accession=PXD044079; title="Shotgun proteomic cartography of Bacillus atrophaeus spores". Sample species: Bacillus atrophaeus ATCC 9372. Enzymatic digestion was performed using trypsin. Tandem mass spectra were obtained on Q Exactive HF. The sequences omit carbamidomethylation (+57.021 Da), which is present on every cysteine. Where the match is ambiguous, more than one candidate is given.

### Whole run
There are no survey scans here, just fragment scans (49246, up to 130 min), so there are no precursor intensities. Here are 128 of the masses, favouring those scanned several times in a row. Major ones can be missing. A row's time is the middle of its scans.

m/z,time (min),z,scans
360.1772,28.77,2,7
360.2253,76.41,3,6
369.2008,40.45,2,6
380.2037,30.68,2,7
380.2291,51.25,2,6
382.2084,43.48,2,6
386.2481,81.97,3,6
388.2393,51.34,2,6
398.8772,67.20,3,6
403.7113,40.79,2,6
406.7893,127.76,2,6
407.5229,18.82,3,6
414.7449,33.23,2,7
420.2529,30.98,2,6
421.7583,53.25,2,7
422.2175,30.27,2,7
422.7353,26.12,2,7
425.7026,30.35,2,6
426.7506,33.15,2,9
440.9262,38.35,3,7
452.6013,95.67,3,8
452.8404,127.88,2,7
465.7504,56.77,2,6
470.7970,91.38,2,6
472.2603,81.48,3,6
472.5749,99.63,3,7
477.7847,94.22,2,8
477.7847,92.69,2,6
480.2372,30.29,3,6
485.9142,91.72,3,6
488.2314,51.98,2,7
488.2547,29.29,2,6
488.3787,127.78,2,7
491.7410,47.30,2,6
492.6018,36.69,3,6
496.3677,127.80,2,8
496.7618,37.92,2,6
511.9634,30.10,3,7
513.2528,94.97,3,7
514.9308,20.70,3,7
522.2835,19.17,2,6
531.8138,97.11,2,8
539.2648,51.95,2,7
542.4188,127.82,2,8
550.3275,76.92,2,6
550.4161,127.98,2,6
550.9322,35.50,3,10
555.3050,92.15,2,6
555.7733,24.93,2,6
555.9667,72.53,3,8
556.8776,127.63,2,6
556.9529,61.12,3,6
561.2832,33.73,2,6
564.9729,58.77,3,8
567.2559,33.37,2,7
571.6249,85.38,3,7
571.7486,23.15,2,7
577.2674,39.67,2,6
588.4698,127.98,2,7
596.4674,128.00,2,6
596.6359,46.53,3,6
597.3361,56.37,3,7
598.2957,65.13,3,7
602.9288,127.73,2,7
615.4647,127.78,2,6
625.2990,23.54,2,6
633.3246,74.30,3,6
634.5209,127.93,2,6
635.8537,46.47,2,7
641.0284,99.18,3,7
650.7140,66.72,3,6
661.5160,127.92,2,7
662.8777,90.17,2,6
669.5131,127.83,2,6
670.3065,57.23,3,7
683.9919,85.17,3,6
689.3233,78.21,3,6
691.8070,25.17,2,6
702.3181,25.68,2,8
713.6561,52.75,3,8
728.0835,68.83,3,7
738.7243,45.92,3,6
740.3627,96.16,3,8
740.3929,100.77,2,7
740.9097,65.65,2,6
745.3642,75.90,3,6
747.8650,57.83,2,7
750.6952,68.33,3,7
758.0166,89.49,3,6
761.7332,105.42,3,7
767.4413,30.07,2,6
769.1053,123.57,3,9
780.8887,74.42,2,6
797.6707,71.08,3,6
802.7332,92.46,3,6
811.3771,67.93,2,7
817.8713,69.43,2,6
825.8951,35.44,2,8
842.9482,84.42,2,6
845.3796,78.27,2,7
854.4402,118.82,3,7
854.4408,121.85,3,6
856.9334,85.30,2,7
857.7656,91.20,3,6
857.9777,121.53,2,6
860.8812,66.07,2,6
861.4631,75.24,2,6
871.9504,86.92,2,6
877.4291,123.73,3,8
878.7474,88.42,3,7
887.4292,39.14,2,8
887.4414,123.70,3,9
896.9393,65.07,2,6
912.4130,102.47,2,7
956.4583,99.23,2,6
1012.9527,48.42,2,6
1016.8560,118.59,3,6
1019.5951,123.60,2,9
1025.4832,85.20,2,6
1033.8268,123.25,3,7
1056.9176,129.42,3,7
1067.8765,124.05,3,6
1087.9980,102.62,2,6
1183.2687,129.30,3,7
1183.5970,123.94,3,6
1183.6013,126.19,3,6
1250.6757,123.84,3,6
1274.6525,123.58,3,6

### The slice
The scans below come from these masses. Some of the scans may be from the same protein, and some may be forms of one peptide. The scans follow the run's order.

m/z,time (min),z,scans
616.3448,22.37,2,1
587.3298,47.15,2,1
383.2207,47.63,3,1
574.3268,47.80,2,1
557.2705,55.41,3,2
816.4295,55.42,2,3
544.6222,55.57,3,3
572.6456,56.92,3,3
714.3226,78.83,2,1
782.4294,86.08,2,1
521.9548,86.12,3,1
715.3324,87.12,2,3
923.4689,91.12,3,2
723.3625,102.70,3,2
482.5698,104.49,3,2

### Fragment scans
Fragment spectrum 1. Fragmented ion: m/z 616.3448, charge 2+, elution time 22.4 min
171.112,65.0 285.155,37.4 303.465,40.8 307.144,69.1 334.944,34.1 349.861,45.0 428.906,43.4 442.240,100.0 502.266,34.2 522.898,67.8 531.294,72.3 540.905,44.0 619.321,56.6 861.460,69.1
Top hit: VATVNKGAAICK
Conf.: 90%
Peak assignments: 171.11 (b2), 307.14 (y2), 531.29 (y10(2+)), 619.32 (y6), 861.46 (y8)

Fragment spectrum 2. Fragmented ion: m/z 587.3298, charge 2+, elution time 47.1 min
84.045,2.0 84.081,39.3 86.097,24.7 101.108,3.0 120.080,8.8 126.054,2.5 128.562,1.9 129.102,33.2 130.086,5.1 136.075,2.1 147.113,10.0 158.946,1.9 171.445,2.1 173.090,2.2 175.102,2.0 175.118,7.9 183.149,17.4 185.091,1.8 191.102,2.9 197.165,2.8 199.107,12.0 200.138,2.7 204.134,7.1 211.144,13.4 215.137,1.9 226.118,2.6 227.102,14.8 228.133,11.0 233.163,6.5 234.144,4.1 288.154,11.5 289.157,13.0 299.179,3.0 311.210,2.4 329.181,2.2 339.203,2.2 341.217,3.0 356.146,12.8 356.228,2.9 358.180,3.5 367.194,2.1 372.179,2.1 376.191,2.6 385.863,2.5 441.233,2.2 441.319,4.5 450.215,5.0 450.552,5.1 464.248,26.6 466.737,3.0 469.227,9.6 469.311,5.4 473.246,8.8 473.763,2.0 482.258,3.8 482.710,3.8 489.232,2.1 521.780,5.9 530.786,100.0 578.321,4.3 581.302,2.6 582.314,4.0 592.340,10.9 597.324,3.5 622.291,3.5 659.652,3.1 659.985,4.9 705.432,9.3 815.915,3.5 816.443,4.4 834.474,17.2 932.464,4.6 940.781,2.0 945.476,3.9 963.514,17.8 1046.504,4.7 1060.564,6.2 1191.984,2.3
Top hit: LPEEIKPYGK
Conf.: 99%
Peak assignments: 84.05 (imm E-H2O), 84.08 (imm K-NH3), 86.10 (imm L/I), 101.11 (imm K), 129.10 (y1-H2O), 130.09 (y1-NH3), 136.08 (imm Y), 147.11 (y1), 183.15 (a2), 199.11 (int(PE-CO)), 204.13 (y2), 211.14 (b2), 227.10 (int(PE)), 356.15 (int(PEE)), 367.19 (y3), 441.23 (a4), 464.25 (y4), 469.23 (b4), 482.26 (y8(2+)), 521.78 (y9-H2O(2+)), 530.79 (y9(2+)), 578.32 (precursor-H2O(2+)), 582.31 (b5), 592.34 (y5), 597.32 (int(PEEIK)), 705.43 (y6), 834.47 (y7), 963.51 (y8), 1060.56 (y9)

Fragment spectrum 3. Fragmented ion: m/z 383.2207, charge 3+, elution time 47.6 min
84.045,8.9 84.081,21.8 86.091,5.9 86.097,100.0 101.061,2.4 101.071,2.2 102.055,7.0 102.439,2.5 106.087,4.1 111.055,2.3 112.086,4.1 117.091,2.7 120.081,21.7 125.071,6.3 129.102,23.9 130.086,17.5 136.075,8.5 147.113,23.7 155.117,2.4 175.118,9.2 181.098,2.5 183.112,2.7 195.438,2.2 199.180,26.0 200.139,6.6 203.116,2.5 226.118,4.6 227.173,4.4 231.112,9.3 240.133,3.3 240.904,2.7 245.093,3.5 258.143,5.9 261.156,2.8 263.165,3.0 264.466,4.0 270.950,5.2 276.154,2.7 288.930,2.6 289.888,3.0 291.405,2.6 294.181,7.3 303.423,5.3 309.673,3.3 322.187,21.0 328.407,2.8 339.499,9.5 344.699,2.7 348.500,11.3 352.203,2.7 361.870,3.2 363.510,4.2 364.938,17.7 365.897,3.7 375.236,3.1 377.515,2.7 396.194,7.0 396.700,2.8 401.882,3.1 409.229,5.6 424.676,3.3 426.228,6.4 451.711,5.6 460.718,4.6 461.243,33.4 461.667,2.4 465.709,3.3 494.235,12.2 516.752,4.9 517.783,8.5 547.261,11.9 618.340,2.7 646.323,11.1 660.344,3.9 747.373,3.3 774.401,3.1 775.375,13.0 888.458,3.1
Top hit: LIFGRGEVEK
Conf.: 99%
Peak assignments: 84.05 (imm E-H2O), 84.08 (imm K-NH3), 86.10 (imm L/I), 102.06 (imm E), 112.09 (imm R-NH3), 120.08 (imm F), 129.10 (y1-H2O), 130.09 (y1-NH3), 147.11 (y1), 199.18 (a2), 227.17 (b2), 258.14 (y2-H2O), 261.16 (int(IF)), 276.15 (y2), 294.18 (b5(2+)), 461.24 (y8(2+)), 517.78 (y9(2+)), 774.40 (y7)

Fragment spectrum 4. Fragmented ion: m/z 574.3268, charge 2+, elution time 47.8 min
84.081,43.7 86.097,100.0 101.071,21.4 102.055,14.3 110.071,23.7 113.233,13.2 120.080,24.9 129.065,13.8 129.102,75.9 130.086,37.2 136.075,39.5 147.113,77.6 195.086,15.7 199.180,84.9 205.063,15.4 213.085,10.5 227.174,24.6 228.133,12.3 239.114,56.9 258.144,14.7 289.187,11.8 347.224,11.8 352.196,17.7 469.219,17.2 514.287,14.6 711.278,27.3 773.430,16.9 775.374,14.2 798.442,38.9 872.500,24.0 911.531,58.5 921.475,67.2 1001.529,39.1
Top hit: LIFGRGEVEK
Conf.: 90%
Peak assignments: 84.08 (imm K-NH3), 86.10 (imm L/I), 102.06 (imm E), 120.08 (imm F), 129.10 (y1-H2O), 130.09 (y1-NH3), 147.11 (y1), 199.18 (a2), 227.17 (b2), 258.14 (y2-H2O), 773.43 (b7), 872.50 (b8), 921.48 (y8), 1001.53 (b9)

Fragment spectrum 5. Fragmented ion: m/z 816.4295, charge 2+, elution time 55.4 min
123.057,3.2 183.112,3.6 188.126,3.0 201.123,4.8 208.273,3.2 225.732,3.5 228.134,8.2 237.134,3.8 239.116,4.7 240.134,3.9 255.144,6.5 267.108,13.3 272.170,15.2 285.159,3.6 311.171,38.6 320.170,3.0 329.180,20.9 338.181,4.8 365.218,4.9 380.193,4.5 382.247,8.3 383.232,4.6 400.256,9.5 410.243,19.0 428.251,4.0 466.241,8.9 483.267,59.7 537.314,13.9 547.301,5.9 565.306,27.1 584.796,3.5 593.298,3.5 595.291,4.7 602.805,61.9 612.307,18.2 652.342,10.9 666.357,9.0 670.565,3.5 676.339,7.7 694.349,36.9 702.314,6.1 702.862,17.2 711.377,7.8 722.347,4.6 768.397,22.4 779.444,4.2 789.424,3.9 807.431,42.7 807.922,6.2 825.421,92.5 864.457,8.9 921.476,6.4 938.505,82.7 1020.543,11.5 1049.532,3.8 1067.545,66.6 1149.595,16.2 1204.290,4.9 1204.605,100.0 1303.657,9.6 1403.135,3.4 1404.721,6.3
Top hit: AGVTVHELGGVEPNPR
Conf.: 99%
Peak assignments: 183.11 (int(VT-H2O)), 201.12 (int(VT)), 228.13 (b3), 237.13 (int(VH)), 255.14 (y2-NH3), 267.11 (int(HE)), 272.17 (y2), 311.17 (b4-H2O), 320.17 (int(TVH-H2O)), 329.18 (b4), 338.18 (int(TVH)), 380.19 (int(HEL)), 400.26 (a5), 410.24 (b5-H2O), 428.25 (b5), 466.24 (y4-NH3), 483.27 (y4), 537.31 (a6), 547.30 (b6-H2O), 565.31 (b6), 602.81 (y11(2+)), 612.31 (y5), 652.34 (y12(2+)), 666.36 (a7), 676.34 (b7-H2O), 694.35 (b7), 702.86 (y13(2+)), 711.38 (y6), 768.40 (y7), 779.44 (a8), 789.42 (b8-H2O), 807.43 (b8), 807.92 (precursor-NH3(2+)), 825.42 (y8), 864.46 (b9), 921.48 (b10), 938.51 (y9), 1020.54 (b11), 1049.53 (y10-H2O), 1067.55 (y10), 1149.60 (b12), 1204.61 (y11), 1303.66 (y12), 1404.72 (y13)

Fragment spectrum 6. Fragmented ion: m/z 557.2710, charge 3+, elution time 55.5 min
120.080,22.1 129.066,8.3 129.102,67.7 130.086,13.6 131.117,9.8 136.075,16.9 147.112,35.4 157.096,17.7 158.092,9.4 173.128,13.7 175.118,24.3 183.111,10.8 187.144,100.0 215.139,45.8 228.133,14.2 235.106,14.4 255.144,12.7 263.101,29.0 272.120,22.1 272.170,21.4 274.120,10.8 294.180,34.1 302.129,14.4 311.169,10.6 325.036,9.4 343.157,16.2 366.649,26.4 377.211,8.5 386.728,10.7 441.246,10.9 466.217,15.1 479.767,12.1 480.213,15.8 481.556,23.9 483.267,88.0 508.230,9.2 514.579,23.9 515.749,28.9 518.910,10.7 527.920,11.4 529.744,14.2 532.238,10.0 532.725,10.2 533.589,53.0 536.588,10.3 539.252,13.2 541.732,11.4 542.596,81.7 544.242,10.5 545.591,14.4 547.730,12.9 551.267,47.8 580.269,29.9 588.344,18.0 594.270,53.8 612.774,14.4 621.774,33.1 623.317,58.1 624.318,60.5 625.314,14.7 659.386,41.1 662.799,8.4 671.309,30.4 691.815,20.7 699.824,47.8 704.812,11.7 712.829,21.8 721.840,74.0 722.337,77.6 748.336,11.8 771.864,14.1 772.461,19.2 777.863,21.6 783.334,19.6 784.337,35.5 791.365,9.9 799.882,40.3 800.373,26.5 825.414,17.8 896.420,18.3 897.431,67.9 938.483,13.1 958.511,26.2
Compared with scan 5, this peptide measures about 37.95 Da heavier. The peaks in common include scan 5's b3, y2, y4 and y8. Shifted by that mass, divided by the ion's charge: scan 5's y11(2+) to 621.77, y12(2+) to 671.31, y13(2+) to 721.84.
Top hit: AGVTVHELGGVEPNPR with a calcium ion in place of two protons (+37.947 Da); the site is not settled
Conf.: 90%
Peak assignments: 129.07 (b2), 158.09 (y1-NH3), 175.12 (y1), 228.13 (b3), 255.14 (y2-NH3), 272.17 (y2), 311.17 (b4-H2O), 343.16 (int(GGVE)), 366.65 (b7(2+)), 480.21 (b10(2+)), 481.56 (y13(3+)), 483.27 (y4), 514.58 (y14(3+)), 529.74 (b11(2+)), 533.59 (y15(3+)), 544.24 (y10-H2O(2+)), 551.27 (precursor-H2O(3+)), 594.27 (b12(2+)), 612.77 (y11-H2O(2+)), 621.77 (y11(2+)), 662.80 (y12-NH3(2+)), 671.31 (y12(2+)), 699.82 (b14(2+)), 712.83 (y13-H2O(2+)), 721.84 (y13(2+)), 722.34 (y13(2+) 13C), 748.34 (b15(2+)), 791.37 (y15-NH3(2+)), 799.88 (y15(2+)), 825.41 (y8), 938.48 (y9)

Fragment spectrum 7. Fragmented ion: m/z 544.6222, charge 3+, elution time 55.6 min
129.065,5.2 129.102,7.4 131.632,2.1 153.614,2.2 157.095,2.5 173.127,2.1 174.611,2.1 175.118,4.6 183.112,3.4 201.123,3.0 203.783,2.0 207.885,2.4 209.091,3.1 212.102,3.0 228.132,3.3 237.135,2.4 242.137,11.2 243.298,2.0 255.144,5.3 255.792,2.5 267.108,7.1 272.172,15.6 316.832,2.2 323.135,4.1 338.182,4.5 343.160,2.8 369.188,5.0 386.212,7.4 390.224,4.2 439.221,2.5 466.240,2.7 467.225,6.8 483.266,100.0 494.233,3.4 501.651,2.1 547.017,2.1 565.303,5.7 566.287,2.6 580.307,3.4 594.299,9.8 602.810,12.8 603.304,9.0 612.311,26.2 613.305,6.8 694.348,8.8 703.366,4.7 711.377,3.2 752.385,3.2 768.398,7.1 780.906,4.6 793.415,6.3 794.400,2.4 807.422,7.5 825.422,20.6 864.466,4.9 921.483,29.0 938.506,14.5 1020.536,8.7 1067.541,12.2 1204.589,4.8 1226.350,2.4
Same neutral mass as scan 5, at another charge and at about the same time. Recurring here: that scan's y5, y6, y7, y8, y9, y10, y11 and y11(2+).
Top hit: AGVTVHELGGVEPNPR
Conf.: 99%
Peak assignments: 129.07 (b2), 129.10 (int(GV-CO)), 157.10 (int(GV)), 173.13 (int(VT-CO)), 175.12 (y1), 183.11 (int(VT-H2O)), 201.12 (int(VT)), 212.10 (int(PN)), 228.13 (b3), 237.14 (int(VH)), 242.14 (y4(2+)), 255.14 (y2-NH3), 267.11 (int(HE)), 272.17 (y2), 338.18 (int(TVH)), 343.16 (int(GGVE)), 369.19 (y3-NH3), 386.21 (y3), 466.24 (y4-NH3), 467.23 (int(TVHE)), 483.27 (y4), 565.30 (b6), 566.29 (b12-H2O(2+)), 594.30 (y5-H2O), 602.81 (y11(2+)), 612.31 (y5), 694.35 (b7), 711.38 (y6), 752.39 (y14(2+)), 768.40 (y7), 780.91 (y15(2+)), 807.42 (b8), 825.42 (y8), 864.47 (b9), 921.48 (b10), 938.51 (y9), 1020.54 (b11), 1067.54 (y10), 1204.59 (y11)

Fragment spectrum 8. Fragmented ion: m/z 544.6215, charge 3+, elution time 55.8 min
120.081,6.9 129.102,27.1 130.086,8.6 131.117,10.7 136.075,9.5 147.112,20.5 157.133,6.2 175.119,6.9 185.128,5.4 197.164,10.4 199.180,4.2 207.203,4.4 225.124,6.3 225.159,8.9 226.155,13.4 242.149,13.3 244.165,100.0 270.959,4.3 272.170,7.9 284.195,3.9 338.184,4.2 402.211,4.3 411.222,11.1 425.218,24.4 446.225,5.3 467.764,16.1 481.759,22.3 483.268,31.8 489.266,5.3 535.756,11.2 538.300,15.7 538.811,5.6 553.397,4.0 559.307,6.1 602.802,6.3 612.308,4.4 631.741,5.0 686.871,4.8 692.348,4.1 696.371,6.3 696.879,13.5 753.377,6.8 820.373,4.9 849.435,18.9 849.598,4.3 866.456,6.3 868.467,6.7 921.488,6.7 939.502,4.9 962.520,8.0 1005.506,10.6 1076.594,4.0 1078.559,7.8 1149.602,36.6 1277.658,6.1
The same neutral mass as scan 5, in a different charge state and at about the same time. The peaks in common include scan 5's b10, b12, y2, y4, y5 and y11(2+).
Top hit: AGVTVHELGGVEPNPR
Conf.: 90%
Peak assignments: 175.12 (y1), 272.17 (y2), 483.27 (y4), 602.80 (y11(2+)), 612.31 (y5), 921.49 (b10), 1149.60 (b12)

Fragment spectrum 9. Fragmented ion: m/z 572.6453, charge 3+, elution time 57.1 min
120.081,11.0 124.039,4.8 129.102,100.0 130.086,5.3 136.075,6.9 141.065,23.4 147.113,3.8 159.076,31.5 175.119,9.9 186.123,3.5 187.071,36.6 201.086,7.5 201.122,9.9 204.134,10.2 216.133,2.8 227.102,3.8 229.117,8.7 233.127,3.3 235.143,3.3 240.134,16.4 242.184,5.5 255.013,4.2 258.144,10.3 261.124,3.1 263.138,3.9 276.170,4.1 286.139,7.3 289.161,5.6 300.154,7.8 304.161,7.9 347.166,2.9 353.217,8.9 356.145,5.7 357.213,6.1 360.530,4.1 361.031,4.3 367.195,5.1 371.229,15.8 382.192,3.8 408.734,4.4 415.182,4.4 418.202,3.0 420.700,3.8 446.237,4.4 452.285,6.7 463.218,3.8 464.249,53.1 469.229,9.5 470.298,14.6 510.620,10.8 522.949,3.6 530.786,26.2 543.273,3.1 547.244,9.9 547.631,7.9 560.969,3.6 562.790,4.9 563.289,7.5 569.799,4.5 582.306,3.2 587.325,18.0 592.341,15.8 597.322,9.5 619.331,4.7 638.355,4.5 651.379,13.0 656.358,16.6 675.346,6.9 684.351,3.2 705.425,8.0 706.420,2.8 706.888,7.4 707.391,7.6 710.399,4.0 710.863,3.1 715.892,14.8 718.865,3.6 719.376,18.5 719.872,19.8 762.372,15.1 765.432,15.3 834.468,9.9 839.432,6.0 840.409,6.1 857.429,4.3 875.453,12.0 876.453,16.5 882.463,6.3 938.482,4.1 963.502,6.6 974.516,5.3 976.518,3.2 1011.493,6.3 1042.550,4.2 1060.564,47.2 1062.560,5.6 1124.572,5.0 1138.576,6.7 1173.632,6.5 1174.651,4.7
Relative to scan 2, the neutral mass is about 542.27 Da heavier. Recurring here: that scan's y3, y4, y5, y6, y7, y8, y9 and y9(2+). Moved by the same mass: that scan's b4 to 1011.49 (b9 here), b5 to 1124.57 (b10 here).
Top hit: GEVEKLPEEIKPYGK
Conf.: 99%
Peak assignments: 129.10 (y1-H2O), 130.09 (y1-NH3), 136.08 (imm Y), 147.11 (y1), 159.08 (a2), 186.12 (y2-H2O), 187.07 (b2), 201.12 (int(EV-CO)), 204.13 (y2), 227.10 (int(PE)), 229.12 (int(EV)), 233.13 (int(PY-CO)), 242.18 (int(KL)), 258.14 (a3), 261.12 (int(PY)), 263.14 (b5-H2O(2+)), 286.14 (b3), 353.22 (y6(2+)), 356.15 (int(PEE)), 357.21 (int(VEK)), 367.20 (y3), 371.23 (int(EKL)), 408.73 (y7-H2O(2+)), 415.18 (b4), 446.24 (y4-H2O), 464.25 (y4), 469.23 (int(LPEE)), 470.30 (int(VEKL)), 510.62 (y13(3+)), 530.79 (y9(2+)), 543.27 (b5), 562.79 (b10(2+)), 587.33 (y10(2+)), 592.34 (y5), 597.32 (int(PEEIK)), 638.36 (b6-H2O), 651.38 (y11(2+)), 656.36 (b6), 705.43 (y6), 706.89 (y12-H2O(2+)), 707.39 (y12-NH3(2+)), 715.89 (y12(2+)), 765.43 (y13(2+)), 834.47 (y7), 882.46 (b8), 963.50 (y8), 1011.49 (b9), 1042.55 (y9-H2O), 1060.56 (y9), 1124.57 (b10), 1173.63 (y10)
Probable co-eluting peptide: FKAEVYVLSKEEGGR (3+), giving 175.12 (y1), 276.17 (b2), 289.16 (y3), 418.20 (y4), 547.24 (y5), 762.37 (y7), 875.45 (y8), 974.52 (y9)

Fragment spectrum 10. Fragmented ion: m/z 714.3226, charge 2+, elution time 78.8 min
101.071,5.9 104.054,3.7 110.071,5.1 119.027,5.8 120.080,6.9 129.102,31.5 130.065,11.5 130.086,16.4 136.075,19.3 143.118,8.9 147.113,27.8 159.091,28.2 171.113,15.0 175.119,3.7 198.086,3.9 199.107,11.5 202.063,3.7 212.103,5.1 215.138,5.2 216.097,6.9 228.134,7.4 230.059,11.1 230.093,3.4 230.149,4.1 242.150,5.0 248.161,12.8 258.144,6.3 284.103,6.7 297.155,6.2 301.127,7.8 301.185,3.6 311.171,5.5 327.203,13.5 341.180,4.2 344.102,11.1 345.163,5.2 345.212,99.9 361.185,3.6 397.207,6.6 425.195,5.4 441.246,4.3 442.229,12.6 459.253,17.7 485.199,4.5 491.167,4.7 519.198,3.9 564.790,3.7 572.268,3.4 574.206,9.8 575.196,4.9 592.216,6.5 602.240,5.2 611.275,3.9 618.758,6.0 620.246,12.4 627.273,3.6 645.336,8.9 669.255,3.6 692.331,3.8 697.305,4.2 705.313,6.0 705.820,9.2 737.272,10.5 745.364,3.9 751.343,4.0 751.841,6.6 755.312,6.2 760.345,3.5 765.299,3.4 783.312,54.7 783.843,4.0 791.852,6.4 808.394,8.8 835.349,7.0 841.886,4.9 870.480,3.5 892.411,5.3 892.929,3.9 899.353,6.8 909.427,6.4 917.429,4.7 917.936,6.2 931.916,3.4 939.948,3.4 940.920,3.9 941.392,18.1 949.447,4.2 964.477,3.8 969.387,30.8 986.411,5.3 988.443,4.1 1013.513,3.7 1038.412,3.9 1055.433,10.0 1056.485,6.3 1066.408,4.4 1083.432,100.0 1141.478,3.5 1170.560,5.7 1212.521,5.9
Top hit: M[Oxidation]QNFT[Dehydrated]YWNPTK
Conf.: 30%
Peak assignments: 101.07 (imm Q), 104.05 (imm M), 120.08 (imm F), 129.10 (y1-H2O), 130.09 (y1-NH3), 136.08 (imm Y), 147.11 (y1), 159.09 (imm W), 171.11 (int(PT-CO)), 199.11 (int(PT)), 212.10 (b2-CH4SO), 230.15 (y2-H2O), 248.16 (y2), 301.13 (int(WN)), 327.20 (y3-H2O), 345.21 (y3), 441.25 (y4-H2O), 442.23 (y4-NH3), 459.25 (y4), 519.20 (b4-H2O), 602.24 (b5-H2O), 620.25 (b5), 645.34 (y5), 705.31 (precursor-H2O(2+)), 705.82 (precursor-NH3(2+)), 755.31 (a6), 765.30 (b6-H2O), 783.31 (b6), 808.39 (y6), 941.39 (a7), 969.39 (b7), 1055.43 (a8), 1066.41 (b8-NH3), 1083.43 (b8)

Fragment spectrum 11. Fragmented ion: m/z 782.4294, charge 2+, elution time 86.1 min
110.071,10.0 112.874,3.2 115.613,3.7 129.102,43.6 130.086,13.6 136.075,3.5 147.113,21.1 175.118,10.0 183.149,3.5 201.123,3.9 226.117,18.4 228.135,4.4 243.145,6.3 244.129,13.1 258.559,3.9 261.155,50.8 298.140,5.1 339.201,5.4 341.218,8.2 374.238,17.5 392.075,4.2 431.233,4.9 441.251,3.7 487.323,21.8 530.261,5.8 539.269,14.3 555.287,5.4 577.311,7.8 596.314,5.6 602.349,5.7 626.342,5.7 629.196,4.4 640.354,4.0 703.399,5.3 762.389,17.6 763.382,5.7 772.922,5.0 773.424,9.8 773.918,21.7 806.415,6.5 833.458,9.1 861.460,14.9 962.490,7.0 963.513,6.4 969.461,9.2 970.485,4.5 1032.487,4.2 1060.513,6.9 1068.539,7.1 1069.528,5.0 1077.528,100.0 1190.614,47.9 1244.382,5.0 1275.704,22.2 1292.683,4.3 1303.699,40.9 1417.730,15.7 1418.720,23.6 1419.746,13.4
Top hit: RSGLYGQVTDLLNK
Conf.: 99%
Peak assignments: 129.10 (y1-H2O), 130.09 (y1-NH3), 136.08 (imm Y), 147.11 (y1), 201.12 (int(VT)), 228.14 (int(QV)), 243.15 (y2-H2O), 244.13 (y2-NH3), 261.16 (y2), 341.22 (int(LLN)), 374.24 (y3), 431.23 (b8(2+)), 487.32 (y4), 530.26 (b10-H2O(2+)), 539.27 (b10(2+)), 577.31 (b5), 602.35 (y5), 703.40 (y6), 762.39 (b7), 773.42 (precursor-H2O(2+)), 773.92 (precursor-NH3(2+)), 833.46 (a8), 861.46 (b8), 1060.51 (b10-NH3), 1077.53 (b10), 1190.61 (b11), 1275.70 (a12), 1303.70 (b12), 1417.73 (b13)

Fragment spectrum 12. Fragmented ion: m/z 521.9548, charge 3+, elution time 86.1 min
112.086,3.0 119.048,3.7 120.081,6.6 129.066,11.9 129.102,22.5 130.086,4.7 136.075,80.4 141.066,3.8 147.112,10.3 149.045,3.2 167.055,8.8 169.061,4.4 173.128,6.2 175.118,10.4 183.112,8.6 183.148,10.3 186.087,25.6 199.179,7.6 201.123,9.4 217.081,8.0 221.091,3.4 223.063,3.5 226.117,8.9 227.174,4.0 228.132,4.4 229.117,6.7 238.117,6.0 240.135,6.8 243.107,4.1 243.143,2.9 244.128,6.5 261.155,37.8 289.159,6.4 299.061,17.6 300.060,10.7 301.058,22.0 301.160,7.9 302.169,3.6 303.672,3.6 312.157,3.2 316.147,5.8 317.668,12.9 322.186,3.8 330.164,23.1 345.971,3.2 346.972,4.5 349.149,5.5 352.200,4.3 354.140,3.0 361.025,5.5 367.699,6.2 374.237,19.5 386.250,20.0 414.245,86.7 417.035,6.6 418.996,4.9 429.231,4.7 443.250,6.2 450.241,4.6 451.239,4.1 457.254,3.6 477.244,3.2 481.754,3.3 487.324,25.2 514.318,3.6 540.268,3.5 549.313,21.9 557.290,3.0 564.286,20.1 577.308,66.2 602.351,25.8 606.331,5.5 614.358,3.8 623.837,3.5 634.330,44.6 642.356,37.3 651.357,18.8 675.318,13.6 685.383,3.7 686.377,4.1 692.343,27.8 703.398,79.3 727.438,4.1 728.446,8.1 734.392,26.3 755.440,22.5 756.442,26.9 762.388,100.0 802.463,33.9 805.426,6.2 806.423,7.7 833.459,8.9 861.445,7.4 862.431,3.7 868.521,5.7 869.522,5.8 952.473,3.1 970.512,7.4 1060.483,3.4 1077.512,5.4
Same neutral mass as scan 11, in a different charge state and at about the same time. The peaks in common include that scan's b8, b10, y1, y2, y3, y4, y5 and y6.
Top hit: RSGLYGQVTDLLNK
Conf.: 99%
Peak assignments: 112.09 (imm R-NH3), 129.10 (y1-H2O), 130.09 (y1-NH3), 136.08 (imm Y), 147.11 (y1), 173.13 (int(VT-CO)), 183.11 (int(VT-H2O)), 186.09 (int(GQ)), 199.18 (int(LL-CO)), 201.12 (int(VT)), 217.08 (int(TD)), 221.09 (int(YG)), 227.17 (int(LL)), 228.13 (int(QV)), 229.12 (int(DL)), 243.14 (y2-H2O), 244.13 (y2-NH3), 261.16 (y2), 289.16 (b5(2+)), 301.16 (b3), 312.16 (int(TDL-H2O)), 316.15 (int(VTD)), 317.67 (b6(2+)), 330.16 (int(TDL)), 349.15 (int(YGQ)), 352.20 (y6(2+)), 374.24 (y3), 386.25 (a4), 414.25 (b4), 429.23 (int(VTDL)), 443.25 (int(TDLL)), 457.25 (y8-NH3(2+)), 481.75 (b9(2+)), 487.32 (y4), 549.31 (a5), 577.31 (b5), 602.35 (y5), 606.33 (a6), 623.84 (y11-NH3(2+)), 634.33 (b6), 685.38 (y6-H2O), 686.38 (y6-NH3), 703.40 (y6), 734.39 (a7), 762.39 (b7), 802.46 (y7), 833.46 (a8), 861.45 (b8), 970.51 (y9-NH3), 1077.51 (b10)
Probable co-eluting peptide: LRSVGELLQNQFR (3+), giving 175.12 (y1), 322.19 (y2), 450.24 (y3), 564.29 (y4), 642.36 (b6), 692.34 (y5), 755.44 (b7), 805.43 (y6), 868.52 (b8)

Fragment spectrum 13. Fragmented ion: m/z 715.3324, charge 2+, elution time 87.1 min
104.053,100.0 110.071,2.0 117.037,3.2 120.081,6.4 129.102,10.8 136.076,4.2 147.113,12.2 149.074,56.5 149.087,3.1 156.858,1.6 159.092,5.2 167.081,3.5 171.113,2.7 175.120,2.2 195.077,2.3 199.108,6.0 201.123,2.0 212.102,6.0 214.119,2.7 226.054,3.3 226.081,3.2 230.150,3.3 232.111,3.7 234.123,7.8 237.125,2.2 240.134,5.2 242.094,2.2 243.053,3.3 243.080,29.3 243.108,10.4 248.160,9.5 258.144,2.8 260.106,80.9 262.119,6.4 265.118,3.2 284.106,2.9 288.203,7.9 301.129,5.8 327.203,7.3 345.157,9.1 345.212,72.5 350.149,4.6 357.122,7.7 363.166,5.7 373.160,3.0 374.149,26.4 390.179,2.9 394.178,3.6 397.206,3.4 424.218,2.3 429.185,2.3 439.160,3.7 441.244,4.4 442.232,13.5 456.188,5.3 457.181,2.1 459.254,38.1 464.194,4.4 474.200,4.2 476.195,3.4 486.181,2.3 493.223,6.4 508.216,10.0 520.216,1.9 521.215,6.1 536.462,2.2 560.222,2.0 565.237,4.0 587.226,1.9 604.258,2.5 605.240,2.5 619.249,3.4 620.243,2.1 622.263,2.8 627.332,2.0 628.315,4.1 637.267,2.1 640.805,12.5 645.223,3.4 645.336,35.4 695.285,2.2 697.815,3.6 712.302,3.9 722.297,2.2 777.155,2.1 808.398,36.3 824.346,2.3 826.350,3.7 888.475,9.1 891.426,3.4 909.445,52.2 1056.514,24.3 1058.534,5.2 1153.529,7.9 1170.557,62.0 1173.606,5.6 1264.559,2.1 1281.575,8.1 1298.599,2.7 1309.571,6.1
Top hit: MQNFTYWNPTK
Conf.: 99%
Peak assignments: 104.05 (imm M), 120.08 (imm F), 129.10 (y1-H2O), 136.08 (imm Y), 147.11 (y1), 159.09 (imm W), 171.11 (int(PT-CO)), 199.11 (int(PT)), 212.10 (int(NP)), 230.15 (y2-H2O), 232.11 (a2), 234.12 (int(NF-CO)), 237.13 (int(TY-CO)), 242.09 (b2-H2O), 243.08 (b2-NH3), 243.11 (int(QN)), 248.16 (y2), 260.11 (b2), 262.12 (int(NF)), 265.12 (int(TY)), 301.13 (int(WN)), 327.20 (y3-H2O), 345.16 (int(NFT-H2O)), 345.21 (y3), 350.15 (int(YW)), 357.12 (b3-NH3), 363.17 (int(NFT)), 374.15 (b3), 390.18 (int(QNF)), 441.24 (y4-H2O), 442.23 (y4-NH3), 459.25 (y4), 464.19 (int(YWN)), 493.22 (a4), 521.22 (b4), 565.24 (int(TYWN)), 604.26 (b5-H2O), 605.24 (b5-NH3), 622.26 (b5), 640.81 (y10-H2O(2+)), 645.34 (y5), 808.40 (y6), 891.43 (y7-H2O), 909.45 (y7), 1056.51 (y8), 1153.53 (y9-NH3), 1170.56 (y9)

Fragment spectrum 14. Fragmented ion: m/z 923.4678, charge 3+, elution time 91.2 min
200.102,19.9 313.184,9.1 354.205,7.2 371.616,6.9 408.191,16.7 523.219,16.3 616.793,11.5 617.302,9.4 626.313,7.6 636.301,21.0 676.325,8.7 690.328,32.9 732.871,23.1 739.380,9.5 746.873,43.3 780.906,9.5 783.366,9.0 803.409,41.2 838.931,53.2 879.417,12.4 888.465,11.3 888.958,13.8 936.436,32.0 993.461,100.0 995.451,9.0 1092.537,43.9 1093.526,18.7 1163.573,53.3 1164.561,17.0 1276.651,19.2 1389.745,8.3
Top hit: GAAICKEHHIDFLLAVGGGSVIDCTK
Conf.: 99%
Peak assignments: 200.10 (b3), 313.18 (b4), 408.19 (y3), 523.22 (y4), 616.79 (b11(2+)), 636.30 (y5), 690.33 (b12(2+)), 746.87 (b13(2+)), 803.41 (b14(2+)), 838.93 (b15(2+)), 879.42 (y8), 888.47 (b16(2+)), 936.44 (y9), 993.46 (y10), 1092.54 (y11), 1163.57 (y12), 1276.65 (y13), 1389.75 (y14)

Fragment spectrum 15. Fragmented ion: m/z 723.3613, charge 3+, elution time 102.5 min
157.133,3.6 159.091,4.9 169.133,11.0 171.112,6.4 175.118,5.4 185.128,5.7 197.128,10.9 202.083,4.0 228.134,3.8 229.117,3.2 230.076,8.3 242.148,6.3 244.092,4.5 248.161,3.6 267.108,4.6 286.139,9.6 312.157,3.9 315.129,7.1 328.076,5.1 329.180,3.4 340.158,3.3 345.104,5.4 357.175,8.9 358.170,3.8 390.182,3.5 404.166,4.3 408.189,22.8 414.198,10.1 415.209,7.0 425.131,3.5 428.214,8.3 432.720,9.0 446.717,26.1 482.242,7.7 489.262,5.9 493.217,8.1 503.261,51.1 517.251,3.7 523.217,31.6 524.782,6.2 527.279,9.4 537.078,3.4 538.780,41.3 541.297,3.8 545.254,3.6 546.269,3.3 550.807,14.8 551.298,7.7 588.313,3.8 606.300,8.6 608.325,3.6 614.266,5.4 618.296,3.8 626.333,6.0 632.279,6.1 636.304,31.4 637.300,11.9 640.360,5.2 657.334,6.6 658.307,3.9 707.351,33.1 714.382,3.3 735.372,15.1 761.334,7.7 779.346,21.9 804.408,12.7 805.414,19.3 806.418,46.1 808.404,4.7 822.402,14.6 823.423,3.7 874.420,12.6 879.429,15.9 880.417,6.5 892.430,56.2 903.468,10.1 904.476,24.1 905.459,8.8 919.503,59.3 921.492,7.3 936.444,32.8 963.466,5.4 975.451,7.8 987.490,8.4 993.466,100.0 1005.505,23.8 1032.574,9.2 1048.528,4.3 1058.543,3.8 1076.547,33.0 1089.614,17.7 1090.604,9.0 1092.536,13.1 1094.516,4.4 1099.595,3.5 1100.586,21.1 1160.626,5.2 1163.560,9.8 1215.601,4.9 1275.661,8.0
Against scan 14, the neutral mass is about 600.32 Da lighter. Recurring here: that scan's y3, y4, y5, y8, y9, y10, y11 and y12. Moved by the same mass, divided by the ion's charge: that scan's b13(2+) to 446.72 (b7(2+) here), b14(2+) to 503.26 (b8(2+) here), b15(2+) to 538.78 (b9(2+) here), b16(2+) to 588.31 (b10(2+) here).
Top hit: EHHIDFLLAVGGGSVIDCTK
Conf.: 90%
Peak assignments: 157.13 (int(LA-CO)), 171.11 (int(AV)), 185.13 (int(LA)), 202.08 (int(GGS)), 228.13 (int(AVG)), 229.12 (int(ID)), 248.16 (y2), 267.11 (b2), 390.18 (y3-H2O), 404.17 (b3), 408.19 (y3), 446.72 (b7(2+)), 503.26 (b8(2+)), 517.25 (b4), 523.22 (y4), 538.78 (b9(2+)), 588.31 (b10(2+)), 614.27 (b5-H2O), 618.30 (y5-H2O), 632.28 (b5), 636.30 (y5), 735.37 (y6), 761.33 (b6-H2O), 779.35 (b6), 822.40 (y7), 874.42 (b7-H2O), 879.43 (y8), 892.43 (b7), 936.44 (y9), 975.45 (y10-H2O), 993.47 (y10), 1005.51 (b8), 1058.54 (b9-H2O), 1076.55 (b9), 1092.54 (y11), 1163.56 (y12)
Probable co-eluting peptide: DNDPVVFLEHMK (2+), giving 230.08 (b2), 345.10 (b3), 415.21 (y3), 657.33 (y5), 804.41 (y6), 903.47 (y7), 1099.60 (y9)

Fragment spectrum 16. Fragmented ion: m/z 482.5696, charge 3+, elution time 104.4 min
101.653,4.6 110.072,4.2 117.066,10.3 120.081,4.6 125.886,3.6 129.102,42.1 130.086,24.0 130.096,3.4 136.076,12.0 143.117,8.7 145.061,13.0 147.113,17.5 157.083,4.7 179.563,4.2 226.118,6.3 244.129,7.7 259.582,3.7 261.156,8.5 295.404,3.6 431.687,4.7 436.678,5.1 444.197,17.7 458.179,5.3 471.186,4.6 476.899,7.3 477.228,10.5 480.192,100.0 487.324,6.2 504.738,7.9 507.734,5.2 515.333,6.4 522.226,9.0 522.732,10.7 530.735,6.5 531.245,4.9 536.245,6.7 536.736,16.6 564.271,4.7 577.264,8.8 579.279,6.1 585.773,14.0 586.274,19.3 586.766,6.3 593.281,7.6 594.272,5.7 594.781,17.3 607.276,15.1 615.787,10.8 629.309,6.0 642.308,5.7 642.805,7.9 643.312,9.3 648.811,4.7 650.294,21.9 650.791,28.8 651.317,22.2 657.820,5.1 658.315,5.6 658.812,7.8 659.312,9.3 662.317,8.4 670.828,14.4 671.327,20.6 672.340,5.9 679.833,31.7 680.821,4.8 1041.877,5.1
Compared with scan 12, this peptide measures about 118.16 Da lighter. Recurring here: scan 12's y1, y2 and y4.
Top hit: SGLYGQVTDLLNK plus a calcium ion in place of two protons (+37.947 Da), site not determined
Conf.: 90%
Peak assignments: 117.07 (a2), 129.10 (y1-H2O), 130.09 (y1-NH3), 136.08 (imm Y), 145.06 (b2), 147.11 (y1), 244.13 (y2-NH3), 261.16 (y2), 476.90 (precursor-NH3(3+)), 487.32 (y4), 504.74 (y9-NH3(2+)), 585.77 (y10-H2O(2+)), 586.27 (y10-NH3(2+)), 594.78 (y10(2+)), 642.81 (y11-NH3(2+)), 643.31 (y11-NH3(2+) 13C), 651.32 (y11(2+)), 670.83 (y12-H2O(2+)), 671.33 (y12-NH3(2+)), 679.83 (y12(2+))

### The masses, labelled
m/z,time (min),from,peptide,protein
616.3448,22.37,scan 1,VATVNKGAAICK,YugJ (A0ABN3ZCA4)
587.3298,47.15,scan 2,LPEEIKPYGK,YugJ (A0ABN3ZCA4)
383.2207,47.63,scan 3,LIFGRGEVEK,YugJ (A0ABN3ZCA4)
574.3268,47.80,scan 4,LIFGRGEVEK,YugJ (A0ABN3ZCA4)
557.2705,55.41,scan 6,"AGVTVHELGGVEPNPR, carrying a calcium ion in place of two protons (+37.947 Da) at an undetermined site",YugJ (A0ABN3ZCA4)
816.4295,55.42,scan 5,AGVTVHELGGVEPNPR,YugJ (A0ABN3ZCA4)
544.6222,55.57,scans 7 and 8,AGVTVHELGGVEPNPR,YugJ (A0ABN3ZCA4)
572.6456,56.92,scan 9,GEVEKLPEEIKPYGK,YugJ (A0ABN3ZCA4)
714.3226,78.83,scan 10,M[Oxidation]QNFT[Dehydrated]YWNPTK (only a guess),"YugJ (A0ABN3ZCA4), if the peptide is right"
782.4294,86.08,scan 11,RSGLYGQVTDLLNK,YugJ (A0ABN3ZCA4)
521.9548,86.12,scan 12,RSGLYGQVTDLLNK,YugJ (A0ABN3ZCA4)
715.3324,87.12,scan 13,MQNFTYWNPTK,YugJ (A0ABN3ZCA4)
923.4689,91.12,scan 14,GAAICKEHHIDFLLAVGGGSVIDCTK,YugJ (A0ABN3ZCA4)
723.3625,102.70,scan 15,EHHIDFLLAVGGGSVIDCTK,YugJ (A0ABN3ZCA4)
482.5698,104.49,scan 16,SGLYGQVTDLLNK with a calcium ion in place of two protons (+37.947 Da) (unlocalised),YugJ (A0ABN3ZCA4)

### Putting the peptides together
- Scans 1, 2, 3, 4, 5, 6, 7, 8, 9, 11, 12, 13, 14, 15 and 16: 10 peptides of YugJ (BATR1942_13530, A0ABN3ZCA4). These scans cover residues 1-31 and 44-105 of its 387 residues. Scan 10 may belong here too.